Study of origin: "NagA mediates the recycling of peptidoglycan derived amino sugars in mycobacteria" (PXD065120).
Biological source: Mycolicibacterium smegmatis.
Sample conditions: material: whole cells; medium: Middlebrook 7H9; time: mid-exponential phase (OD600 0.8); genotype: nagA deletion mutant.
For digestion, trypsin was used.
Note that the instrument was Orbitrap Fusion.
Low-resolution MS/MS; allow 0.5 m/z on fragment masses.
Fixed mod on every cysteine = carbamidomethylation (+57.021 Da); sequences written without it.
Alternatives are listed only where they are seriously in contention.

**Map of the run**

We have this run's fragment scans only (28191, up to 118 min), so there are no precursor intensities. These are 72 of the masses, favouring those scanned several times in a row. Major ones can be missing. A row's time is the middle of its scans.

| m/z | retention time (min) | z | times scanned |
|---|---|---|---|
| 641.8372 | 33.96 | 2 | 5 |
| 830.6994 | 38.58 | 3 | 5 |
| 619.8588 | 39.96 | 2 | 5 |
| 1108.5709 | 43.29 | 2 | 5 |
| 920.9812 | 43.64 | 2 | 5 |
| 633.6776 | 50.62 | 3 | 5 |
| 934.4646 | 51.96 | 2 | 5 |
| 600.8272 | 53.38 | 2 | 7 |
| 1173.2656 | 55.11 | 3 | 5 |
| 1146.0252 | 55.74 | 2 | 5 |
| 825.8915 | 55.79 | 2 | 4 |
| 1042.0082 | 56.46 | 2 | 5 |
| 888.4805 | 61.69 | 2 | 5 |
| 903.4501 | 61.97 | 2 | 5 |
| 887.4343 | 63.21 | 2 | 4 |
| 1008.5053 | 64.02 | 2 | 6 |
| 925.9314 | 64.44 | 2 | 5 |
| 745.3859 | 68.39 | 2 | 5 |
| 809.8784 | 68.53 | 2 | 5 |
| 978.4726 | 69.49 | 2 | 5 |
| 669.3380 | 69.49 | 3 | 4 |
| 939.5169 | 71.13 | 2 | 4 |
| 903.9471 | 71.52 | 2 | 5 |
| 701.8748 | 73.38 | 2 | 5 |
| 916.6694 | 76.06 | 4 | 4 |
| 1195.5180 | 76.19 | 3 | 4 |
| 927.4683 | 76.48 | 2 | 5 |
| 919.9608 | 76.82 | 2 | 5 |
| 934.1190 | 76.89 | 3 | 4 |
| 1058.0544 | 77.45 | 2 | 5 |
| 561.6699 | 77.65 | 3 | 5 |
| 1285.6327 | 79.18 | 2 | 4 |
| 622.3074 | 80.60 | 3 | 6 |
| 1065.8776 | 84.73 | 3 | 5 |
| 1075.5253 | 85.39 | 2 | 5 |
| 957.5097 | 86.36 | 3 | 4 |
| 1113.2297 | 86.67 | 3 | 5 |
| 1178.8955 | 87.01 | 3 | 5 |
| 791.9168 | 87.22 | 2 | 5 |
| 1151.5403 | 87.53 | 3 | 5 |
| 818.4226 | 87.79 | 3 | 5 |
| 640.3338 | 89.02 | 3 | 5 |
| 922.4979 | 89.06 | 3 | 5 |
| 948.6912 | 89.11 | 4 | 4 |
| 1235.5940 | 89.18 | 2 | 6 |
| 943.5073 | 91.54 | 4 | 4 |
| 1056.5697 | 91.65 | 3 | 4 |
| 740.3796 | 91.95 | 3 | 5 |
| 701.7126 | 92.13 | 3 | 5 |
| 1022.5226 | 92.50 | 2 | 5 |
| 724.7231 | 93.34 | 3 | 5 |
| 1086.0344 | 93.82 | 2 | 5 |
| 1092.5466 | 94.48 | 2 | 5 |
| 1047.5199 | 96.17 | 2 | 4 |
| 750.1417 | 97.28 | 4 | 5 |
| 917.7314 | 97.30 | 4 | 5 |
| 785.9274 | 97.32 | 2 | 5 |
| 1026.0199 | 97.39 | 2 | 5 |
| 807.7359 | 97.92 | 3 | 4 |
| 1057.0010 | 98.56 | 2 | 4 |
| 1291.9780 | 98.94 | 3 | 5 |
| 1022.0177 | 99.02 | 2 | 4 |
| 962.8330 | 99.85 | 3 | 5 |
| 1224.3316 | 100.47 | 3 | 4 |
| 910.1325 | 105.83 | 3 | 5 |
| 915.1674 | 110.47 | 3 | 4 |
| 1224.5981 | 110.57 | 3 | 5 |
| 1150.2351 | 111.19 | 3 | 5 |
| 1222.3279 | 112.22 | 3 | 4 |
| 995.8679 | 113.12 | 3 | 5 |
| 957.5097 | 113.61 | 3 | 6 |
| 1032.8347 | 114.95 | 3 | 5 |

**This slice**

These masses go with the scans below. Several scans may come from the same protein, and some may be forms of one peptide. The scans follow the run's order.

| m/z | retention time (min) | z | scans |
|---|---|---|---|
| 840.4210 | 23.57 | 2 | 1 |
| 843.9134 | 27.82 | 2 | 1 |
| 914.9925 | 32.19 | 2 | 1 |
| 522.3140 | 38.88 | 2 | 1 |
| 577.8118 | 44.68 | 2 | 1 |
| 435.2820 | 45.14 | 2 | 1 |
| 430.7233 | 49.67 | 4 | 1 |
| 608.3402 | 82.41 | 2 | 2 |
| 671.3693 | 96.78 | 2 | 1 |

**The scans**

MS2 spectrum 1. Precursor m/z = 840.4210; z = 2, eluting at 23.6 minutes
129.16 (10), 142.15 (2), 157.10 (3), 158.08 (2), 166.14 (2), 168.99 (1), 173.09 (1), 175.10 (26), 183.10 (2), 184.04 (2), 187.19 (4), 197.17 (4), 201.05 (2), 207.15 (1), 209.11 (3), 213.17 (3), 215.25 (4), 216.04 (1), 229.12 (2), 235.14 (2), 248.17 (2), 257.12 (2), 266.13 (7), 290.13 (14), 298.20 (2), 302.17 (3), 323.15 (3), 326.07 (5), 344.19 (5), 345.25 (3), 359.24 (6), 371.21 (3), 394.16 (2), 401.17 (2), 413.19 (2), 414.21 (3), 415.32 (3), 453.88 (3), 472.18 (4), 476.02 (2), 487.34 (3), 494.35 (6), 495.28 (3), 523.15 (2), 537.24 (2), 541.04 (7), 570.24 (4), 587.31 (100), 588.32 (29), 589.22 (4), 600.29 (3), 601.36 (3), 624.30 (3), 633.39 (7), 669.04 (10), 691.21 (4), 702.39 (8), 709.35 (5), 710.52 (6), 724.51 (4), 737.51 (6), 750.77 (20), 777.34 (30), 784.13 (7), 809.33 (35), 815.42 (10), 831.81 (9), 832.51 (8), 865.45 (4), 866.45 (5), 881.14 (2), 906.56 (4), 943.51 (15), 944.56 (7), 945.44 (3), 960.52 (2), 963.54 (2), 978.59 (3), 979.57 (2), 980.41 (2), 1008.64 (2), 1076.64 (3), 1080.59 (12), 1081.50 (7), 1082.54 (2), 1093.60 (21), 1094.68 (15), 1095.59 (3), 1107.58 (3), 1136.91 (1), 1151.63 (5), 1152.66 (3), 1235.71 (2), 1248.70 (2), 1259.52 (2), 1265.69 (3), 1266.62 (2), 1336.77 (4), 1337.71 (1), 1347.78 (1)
Leading candidate: LTEANAHKLDPAEDR
Certainty: confident
Protein: Primosomal protein (MSMEI_1644, I7G4K7)
Interpreted peaks:
* 157.10 = y1-18
* 175.10 = y1
* 187.19 = a2
* 197.17 = b2-18
* 215.25 = b2
* 290.13 = y2
* 344.19 = b3
* 570.24 = y5-17
* 587.31 = y5
* 588.32 = y5 isotope
* 600.29 = b6
* 633.39 = y11(2+)
* 669.04 = y12(2+)
* 702.39 = y6
* 709.35 = a7
* 737.51 = b7
* 815.42 = y7
* 865.45 = b8
* 943.51 = y8
* 944.56 = y8 isotope
* 960.52 = b9-18
* 978.59 = b9
* 979.57 = b9 isotope
* 1076.64 = b10-17
* 1080.59 = y9
* 1081.50 = y9 isotope
* 1093.60 = b10
* 1094.68 = b10 isotope
* 1151.63 = y10
* 1152.66 = y10 isotope
* 1248.70 = y11-17
* 1265.69 = y11
* 1266.62 = y11 isotope
* 1336.77 = y12
* 1337.71 = y12 isotope

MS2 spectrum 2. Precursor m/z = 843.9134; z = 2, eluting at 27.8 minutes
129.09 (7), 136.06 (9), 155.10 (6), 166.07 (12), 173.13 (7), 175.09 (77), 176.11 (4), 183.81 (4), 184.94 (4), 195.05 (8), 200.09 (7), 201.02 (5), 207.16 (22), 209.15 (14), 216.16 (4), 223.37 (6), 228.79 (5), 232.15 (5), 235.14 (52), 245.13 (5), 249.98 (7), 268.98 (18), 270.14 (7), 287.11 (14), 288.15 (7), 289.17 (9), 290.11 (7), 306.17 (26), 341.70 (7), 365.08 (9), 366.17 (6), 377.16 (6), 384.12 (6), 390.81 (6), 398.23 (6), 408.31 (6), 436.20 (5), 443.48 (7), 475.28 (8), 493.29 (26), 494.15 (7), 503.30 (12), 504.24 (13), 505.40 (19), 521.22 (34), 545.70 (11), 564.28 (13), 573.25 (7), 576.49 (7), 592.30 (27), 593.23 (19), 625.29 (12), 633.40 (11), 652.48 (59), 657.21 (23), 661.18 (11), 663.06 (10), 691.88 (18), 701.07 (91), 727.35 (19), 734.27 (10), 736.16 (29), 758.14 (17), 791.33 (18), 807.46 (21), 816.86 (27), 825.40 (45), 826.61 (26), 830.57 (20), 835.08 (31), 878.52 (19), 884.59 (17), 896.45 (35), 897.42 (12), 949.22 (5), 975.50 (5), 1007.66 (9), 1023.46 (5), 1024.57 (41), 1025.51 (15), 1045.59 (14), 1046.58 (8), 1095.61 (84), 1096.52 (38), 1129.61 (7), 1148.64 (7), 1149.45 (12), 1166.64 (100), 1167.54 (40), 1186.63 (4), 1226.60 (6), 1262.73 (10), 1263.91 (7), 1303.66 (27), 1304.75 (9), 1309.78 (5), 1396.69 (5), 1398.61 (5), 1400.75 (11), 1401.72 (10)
Leading candidate: ATNPHAAQASITAYDR
Certainty: confident
Protein: UDP-N-acetylmuramoylalanine--D-glutamate ligase (murD, A0R018)
Interpreted peaks:
* 136.06 = Imm-Y
* 155.10 = b2-18
* 173.13 = b2
* 175.09 = y1
* 287.11 = b3
* 290.11 = y2
* 384.12 = b4
* 436.20 = y3-17
* 475.28 = b10(2+)
* 493.29 = a5
* 503.30 = b5-18
* 504.24 = b5-17
* 521.22 = b5
* 564.28 = a6
* 592.30 = b6
* 625.29 = y5
* 652.48 = y12(2+)
* 701.07 = y13(2+)
* 758.14 = y14(2+)
* 791.33 = b8
* 807.46 = y7-18
* 825.40 = y7
* 835.08 = precursor-18(2+)
* 896.45 = y8
* 897.42 = y8 isotope
* 1024.57 = y9
* 1025.51 = y9 isotope
* 1045.59 = b11-17
* 1046.58 = b11-17 isotope
* 1095.61 = y10
* 1096.52 = y10 isotope
* 1148.64 = y11-18
* 1166.64 = y11
* 1167.54 = y11 isotope
* 1303.66 = y12
* 1304.75 = y12 isotope
* 1400.75 = y13
* 1401.72 = y13 isotope

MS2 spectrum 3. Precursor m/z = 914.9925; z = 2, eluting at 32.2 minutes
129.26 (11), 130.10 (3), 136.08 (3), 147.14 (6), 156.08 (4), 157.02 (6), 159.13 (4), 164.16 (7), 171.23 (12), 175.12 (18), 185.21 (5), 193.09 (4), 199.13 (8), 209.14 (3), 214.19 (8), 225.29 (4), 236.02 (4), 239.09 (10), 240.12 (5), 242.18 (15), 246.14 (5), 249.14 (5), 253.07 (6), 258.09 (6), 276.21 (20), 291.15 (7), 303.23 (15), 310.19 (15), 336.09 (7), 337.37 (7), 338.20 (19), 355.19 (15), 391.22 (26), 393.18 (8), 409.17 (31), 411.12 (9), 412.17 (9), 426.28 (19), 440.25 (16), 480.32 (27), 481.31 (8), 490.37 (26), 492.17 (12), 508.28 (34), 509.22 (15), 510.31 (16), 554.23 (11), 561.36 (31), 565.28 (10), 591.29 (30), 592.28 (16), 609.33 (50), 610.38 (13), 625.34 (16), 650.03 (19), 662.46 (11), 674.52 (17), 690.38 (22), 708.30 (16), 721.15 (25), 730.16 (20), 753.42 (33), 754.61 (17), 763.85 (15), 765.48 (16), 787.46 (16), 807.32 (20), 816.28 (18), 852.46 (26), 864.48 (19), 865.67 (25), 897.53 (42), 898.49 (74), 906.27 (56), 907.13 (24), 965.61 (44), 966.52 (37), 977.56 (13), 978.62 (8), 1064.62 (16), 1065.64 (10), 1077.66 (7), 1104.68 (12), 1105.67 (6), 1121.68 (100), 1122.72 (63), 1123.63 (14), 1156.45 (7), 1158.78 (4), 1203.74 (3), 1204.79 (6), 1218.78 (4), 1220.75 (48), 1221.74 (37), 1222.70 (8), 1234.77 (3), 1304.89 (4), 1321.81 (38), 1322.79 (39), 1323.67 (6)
Leading candidate: VVGDHTVGVLVQANHGAR
Certainty: confident
Protein: D-aminopeptidase (MSMEG_2092, A0QU64)
Interpreted peaks:
* 171.23 = a2
* 175.12 = y1
* 199.13 = b2
* 246.14 = y2
* 303.23 = y3
* 440.25 = y4
* 480.32 = a5
* 490.37 = b5-18
* 508.28 = b5
* 509.22 = b5 isotope
* 554.23 = y5
* 561.36 = y11(2+)
* 591.29 = b6-18
* 609.33 = b6
* 610.38 = b6 isotope
* 625.34 = y6
* 690.38 = b7-18
* 708.30 = b7
* 730.16 = y14(2+)
* 753.42 = y7
* 754.61 = y7 isotope
* 765.48 = b8
* 787.46 = y15(2+)
* 852.46 = y8
* 864.48 = b9
* 865.67 = y17(2+)
* 906.27 = precursor-18(2+)
* 965.61 = y9
* 977.56 = b10
* 978.62 = b10 isotope
* 1064.62 = y10
* 1065.64 = y10 isotope
* 1104.68 = y11-17
* 1105.67 = y11-17 isotope
* 1121.68 = y11
* 1122.72 = y11 isotope
* 1203.74 = y12-17
* 1204.79 = b12
* 1220.75 = y12
* 1221.74 = y12 isotope
* 1304.89 = y13-17
* 1321.81 = y13
* 1322.79 = y13 isotope

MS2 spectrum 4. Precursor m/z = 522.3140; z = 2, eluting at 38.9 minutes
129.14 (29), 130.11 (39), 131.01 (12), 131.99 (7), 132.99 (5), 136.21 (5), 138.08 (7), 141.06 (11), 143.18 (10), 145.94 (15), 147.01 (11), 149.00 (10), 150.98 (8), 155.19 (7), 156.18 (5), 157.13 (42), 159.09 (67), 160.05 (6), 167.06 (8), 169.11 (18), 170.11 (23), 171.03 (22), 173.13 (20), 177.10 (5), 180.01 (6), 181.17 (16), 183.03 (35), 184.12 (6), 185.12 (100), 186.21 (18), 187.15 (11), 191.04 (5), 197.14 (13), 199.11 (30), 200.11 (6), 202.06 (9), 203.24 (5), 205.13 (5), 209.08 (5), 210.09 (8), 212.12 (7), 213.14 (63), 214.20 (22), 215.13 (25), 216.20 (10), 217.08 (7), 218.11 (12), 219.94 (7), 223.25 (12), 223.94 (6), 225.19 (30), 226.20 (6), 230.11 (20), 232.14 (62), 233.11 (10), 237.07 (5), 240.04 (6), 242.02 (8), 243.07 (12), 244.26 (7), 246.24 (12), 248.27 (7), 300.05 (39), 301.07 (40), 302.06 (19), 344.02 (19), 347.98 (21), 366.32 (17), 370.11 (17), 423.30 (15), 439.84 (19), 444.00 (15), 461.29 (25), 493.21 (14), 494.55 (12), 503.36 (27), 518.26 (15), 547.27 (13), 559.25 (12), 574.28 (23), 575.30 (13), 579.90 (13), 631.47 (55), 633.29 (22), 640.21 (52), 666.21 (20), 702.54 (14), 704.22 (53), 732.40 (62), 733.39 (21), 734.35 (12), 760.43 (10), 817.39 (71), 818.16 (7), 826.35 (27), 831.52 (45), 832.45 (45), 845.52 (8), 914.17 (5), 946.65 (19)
Leading candidate: VLVTGAGITGR
Certainty: confident
Protein: UDP-N-acetylmuramoylalanine--D-glutamate ligase (murD, A0R018)
Interpreted peaks:
* 157.13 = y1-18
* 185.12 = a2
* 213.14 = b2
* 215.13 = y2-17
* 232.14 = y2
* 503.36 = y5
* 574.28 = y6
* 631.47 = y7
* 732.40 = y8
* 733.39 = y8 isotope
* 831.52 = y9

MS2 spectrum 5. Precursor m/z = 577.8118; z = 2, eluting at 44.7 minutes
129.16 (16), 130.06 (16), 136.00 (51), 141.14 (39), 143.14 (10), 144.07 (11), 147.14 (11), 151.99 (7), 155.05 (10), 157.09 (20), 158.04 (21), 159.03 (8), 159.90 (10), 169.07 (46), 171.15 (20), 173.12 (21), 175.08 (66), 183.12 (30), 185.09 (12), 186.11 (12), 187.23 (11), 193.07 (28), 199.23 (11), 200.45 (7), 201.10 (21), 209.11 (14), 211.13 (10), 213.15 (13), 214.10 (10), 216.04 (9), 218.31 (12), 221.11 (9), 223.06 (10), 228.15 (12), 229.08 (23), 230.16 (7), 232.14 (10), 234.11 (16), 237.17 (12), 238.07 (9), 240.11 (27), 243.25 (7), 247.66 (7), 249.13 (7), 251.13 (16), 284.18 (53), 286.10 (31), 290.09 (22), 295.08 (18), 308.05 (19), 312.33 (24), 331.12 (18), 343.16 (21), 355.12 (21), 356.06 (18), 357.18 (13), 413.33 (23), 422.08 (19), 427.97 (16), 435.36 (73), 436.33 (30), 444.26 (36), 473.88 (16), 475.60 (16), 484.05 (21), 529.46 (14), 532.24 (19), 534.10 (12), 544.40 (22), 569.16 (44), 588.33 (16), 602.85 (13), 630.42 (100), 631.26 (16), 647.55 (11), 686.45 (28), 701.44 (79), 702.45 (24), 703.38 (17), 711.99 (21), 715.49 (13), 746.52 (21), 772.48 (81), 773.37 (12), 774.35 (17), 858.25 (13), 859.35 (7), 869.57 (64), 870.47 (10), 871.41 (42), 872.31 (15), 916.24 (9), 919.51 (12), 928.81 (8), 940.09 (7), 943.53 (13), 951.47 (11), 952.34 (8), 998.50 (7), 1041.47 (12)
Leading candidate: LGDPAAGELGVR
Certainty: confident
Protein: UDP-N-acetylmuramoylalanine--D-glutamate ligase (murD, A0R018)
Interpreted peaks:
* 143.14 = a2
* 171.15 = b2
* 175.08 = y1
* 286.10 = b3
* 331.12 = y3
* 435.36 = y9(2+)
* 444.26 = y4
* 569.16 = precursor-18(2+)
* 630.42 = y6
* 631.26 = y6 isotope
* 701.44 = y7
* 702.45 = y7 isotope
* 772.48 = y8
* 773.37 = y8 isotope
* 869.57 = y9
* 870.47 = y9 isotope
* 1041.47 = y11

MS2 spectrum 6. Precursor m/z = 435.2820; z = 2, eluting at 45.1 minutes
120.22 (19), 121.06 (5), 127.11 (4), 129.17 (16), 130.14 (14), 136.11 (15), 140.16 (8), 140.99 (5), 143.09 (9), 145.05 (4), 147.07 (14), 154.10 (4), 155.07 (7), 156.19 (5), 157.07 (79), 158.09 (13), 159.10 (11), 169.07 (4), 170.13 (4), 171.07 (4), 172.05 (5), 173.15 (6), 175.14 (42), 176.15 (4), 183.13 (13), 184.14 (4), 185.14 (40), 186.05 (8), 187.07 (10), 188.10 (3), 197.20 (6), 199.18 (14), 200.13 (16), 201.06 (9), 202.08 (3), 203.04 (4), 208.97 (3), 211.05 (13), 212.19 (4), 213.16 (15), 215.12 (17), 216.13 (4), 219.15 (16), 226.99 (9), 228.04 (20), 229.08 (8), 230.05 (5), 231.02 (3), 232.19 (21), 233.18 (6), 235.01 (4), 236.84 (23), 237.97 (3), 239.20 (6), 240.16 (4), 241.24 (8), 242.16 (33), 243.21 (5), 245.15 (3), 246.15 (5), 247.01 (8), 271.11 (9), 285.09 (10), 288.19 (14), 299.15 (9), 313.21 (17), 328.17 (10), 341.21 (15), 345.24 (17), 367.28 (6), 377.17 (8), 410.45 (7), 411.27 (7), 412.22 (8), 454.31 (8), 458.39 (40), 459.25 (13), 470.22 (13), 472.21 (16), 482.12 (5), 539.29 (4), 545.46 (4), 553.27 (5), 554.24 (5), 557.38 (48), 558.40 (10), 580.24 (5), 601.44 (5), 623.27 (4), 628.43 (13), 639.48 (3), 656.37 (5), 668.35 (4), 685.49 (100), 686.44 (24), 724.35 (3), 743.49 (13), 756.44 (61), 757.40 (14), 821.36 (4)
Leading candidate: LAGAVLIGR
Certainty: confident
Protein: UDP-N-acetylmuramoylalanine--D-glutamate ligase (murD, A0R018)
Interpreted peaks:
* 157.07 = a2
* 175.14 = y1
* 185.14 = b2
* 215.12 = y2-17
* 232.19 = y2
* 242.16 = b3
* 313.21 = b4
* 328.17 = y3-17
* 345.24 = y3
* 412.22 = b5
* 458.39 = y4
* 459.25 = y4 isotope
* 557.38 = y5
* 558.40 = y5 isotope
* 628.43 = y6
* 685.49 = y7
* 686.44 = y7 isotope
* 756.44 = y8
* 757.40 = y8 isotope

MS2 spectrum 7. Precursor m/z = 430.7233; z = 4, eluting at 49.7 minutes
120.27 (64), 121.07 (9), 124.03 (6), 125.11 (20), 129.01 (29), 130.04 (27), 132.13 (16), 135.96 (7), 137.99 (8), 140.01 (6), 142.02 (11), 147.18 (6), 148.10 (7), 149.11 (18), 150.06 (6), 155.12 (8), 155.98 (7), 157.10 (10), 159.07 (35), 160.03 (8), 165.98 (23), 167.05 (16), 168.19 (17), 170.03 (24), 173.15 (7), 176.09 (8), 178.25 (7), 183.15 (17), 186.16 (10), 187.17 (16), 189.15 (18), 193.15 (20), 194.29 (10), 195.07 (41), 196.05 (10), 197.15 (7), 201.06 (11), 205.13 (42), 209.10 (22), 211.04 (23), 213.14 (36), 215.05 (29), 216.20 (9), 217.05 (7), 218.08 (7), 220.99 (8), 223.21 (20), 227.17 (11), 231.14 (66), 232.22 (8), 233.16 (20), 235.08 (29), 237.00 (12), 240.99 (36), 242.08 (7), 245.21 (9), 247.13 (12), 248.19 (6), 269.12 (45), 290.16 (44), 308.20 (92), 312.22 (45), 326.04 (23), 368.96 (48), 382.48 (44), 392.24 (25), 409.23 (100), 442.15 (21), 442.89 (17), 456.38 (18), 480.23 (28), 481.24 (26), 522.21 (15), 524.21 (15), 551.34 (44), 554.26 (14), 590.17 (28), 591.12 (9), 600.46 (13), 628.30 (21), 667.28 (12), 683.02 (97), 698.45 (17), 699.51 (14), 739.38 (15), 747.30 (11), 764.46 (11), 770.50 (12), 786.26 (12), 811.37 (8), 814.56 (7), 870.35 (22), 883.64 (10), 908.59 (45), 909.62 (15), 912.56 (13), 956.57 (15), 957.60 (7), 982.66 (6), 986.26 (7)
Leading candidate: EEPWNRPLFAAPHR
Certainty: confident
Protein: D-aminopeptidase (MSMEG_2092, A0QU64)
Interpreted peaks:
* 120.27 = Imm-F
* 159.07 = Imm-W
* 205.13 = y3(2+)
* 231.14 = a2
* 312.22 = y2
* 392.24 = y3-17
* 409.23 = y3
* 480.23 = y4
* 524.21 = b4-18
* 551.34 = y5
* 628.30 = a5
* 683.02 = y11(2+)
* 698.45 = y6
* 908.59 = y8
* 909.62 = y8 isotope

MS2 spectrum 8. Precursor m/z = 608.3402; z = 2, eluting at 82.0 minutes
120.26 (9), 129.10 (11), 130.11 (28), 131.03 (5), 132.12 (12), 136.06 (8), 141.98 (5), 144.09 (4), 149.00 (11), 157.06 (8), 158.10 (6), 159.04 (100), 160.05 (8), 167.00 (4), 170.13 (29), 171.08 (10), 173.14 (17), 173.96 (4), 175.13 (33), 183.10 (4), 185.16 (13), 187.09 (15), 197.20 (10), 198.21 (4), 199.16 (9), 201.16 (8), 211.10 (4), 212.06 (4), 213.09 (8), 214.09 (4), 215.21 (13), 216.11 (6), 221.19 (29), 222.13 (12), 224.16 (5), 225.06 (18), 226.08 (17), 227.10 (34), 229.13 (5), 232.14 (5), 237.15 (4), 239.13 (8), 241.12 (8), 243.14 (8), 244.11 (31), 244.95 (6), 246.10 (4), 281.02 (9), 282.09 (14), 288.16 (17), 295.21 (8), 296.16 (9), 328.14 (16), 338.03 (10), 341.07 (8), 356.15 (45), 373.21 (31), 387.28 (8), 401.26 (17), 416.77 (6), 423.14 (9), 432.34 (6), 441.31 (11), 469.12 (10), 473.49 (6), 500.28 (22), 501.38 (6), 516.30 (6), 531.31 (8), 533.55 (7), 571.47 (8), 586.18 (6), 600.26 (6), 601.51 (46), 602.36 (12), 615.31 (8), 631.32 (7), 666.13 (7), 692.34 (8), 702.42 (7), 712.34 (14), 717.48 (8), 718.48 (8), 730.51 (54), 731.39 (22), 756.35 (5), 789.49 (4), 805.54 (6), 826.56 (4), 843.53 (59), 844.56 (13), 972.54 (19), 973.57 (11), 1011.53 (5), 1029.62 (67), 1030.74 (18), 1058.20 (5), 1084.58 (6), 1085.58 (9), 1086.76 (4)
Leading candidate: WGEIETVILR
Certainty: confident
Protein: Primosomal protein (MSMEI_1644, I7G4K7)
Interpreted peaks:
* 157.06 = y1-18
* 175.13 = y1
* 244.11 = b2
* 288.16 = y2
* 373.21 = b3
* 401.26 = y3
* 500.28 = y4
* 501.38 = y4 isotope
* 601.51 = y5
* 602.36 = y5 isotope
* 615.31 = b5
* 730.51 = y6
* 731.39 = y6 isotope
* 826.56 = y7-17
* 843.53 = y7
* 844.56 = y7 isotope
* 972.54 = y8
* 973.57 = y8 isotope
* 1011.53 = y9-18
* 1029.62 = y9
* 1030.74 = y9 isotope

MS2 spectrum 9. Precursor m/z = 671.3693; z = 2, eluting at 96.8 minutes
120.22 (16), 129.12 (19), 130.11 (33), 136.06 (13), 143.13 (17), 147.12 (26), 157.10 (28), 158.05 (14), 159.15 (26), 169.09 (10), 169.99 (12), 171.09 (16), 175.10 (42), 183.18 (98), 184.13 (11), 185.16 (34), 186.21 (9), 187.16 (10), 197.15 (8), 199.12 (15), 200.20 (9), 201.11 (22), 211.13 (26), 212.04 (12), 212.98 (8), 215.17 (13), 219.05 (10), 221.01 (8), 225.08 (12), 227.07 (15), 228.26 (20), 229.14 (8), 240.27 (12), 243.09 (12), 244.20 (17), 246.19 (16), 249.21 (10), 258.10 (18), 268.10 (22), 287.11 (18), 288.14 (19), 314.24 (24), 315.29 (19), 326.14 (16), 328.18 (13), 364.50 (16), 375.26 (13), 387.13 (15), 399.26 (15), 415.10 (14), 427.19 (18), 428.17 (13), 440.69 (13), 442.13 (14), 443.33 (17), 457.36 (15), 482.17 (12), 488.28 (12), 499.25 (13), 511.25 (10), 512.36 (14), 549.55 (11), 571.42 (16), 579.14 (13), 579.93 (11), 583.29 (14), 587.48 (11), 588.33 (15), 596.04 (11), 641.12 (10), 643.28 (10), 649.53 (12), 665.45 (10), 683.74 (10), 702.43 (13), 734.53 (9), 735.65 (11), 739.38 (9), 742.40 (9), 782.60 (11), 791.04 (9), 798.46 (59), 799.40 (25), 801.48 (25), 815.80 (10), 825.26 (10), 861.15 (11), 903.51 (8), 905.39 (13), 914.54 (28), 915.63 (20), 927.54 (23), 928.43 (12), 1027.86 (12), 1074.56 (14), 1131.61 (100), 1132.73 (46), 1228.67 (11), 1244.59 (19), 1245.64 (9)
Leading candidate: PIGFEPLQWVR
Certainty: fairly confident
Interpreted peaks:
* 157.10 = y1-18
* 159.15 = Imm-W
* 175.10 = y1
* 183.18 = a2
* 211.13 = b2
* 268.10 = b3
* 415.10 = b4
* 588.33 = y4
* 798.46 = y6
* 799.40 = y6 isotope
* 927.54 = y7
* 928.43 = y7 isotope
* 1074.56 = y8
* 1131.61 = y9
* 1132.73 = y9 isotope
* 1244.59 = y10
* 1245.64 = y10 isotope

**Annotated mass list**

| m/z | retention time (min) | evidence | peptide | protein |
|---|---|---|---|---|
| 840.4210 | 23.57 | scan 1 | LTEANAHKLDPAEDR | Primosomal protein (I7G4K7) |
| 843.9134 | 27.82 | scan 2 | ATNPHAAQASITAYDR | murD |
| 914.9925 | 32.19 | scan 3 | VVGDHTVGVLVQANHGAR | D-aminopeptidase (A0QU64) |
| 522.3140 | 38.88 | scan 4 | VLVTGAGITGR | murD |
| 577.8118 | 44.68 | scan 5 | LGDPAAGELGVR | murD |
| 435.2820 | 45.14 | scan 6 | LAGAVLIGR | murD |
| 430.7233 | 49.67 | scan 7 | EEPWNRPLFAAPHR | D-aminopeptidase (A0QU64) |
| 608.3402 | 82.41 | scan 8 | WGEIETVILR | Primosomal protein (I7G4K7) |
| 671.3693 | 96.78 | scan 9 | PIGFEPLQWVR | - |

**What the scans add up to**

- Scans 1 and 8: 2 peptides of Primosomal protein (MSMEI_1644, I7G4K7). These scans cover residues 72-86 and 157-166 of its 431 residues.
- Scans 2, 4, 5 and 6: 4 peptides of UDP-N-acetylmuramoylalanine--D-glutamate ligase (murD, A0R018). These scans cover residues 17-27, 247-258, 338-353 and 378-386 of its 493 residues.
- Scans 3 and 7: 2 peptides of D-aminopeptidase (MSMEG_2092, A0QU64). These scans cover residues 60-73 and 189-206 of its 367 residues.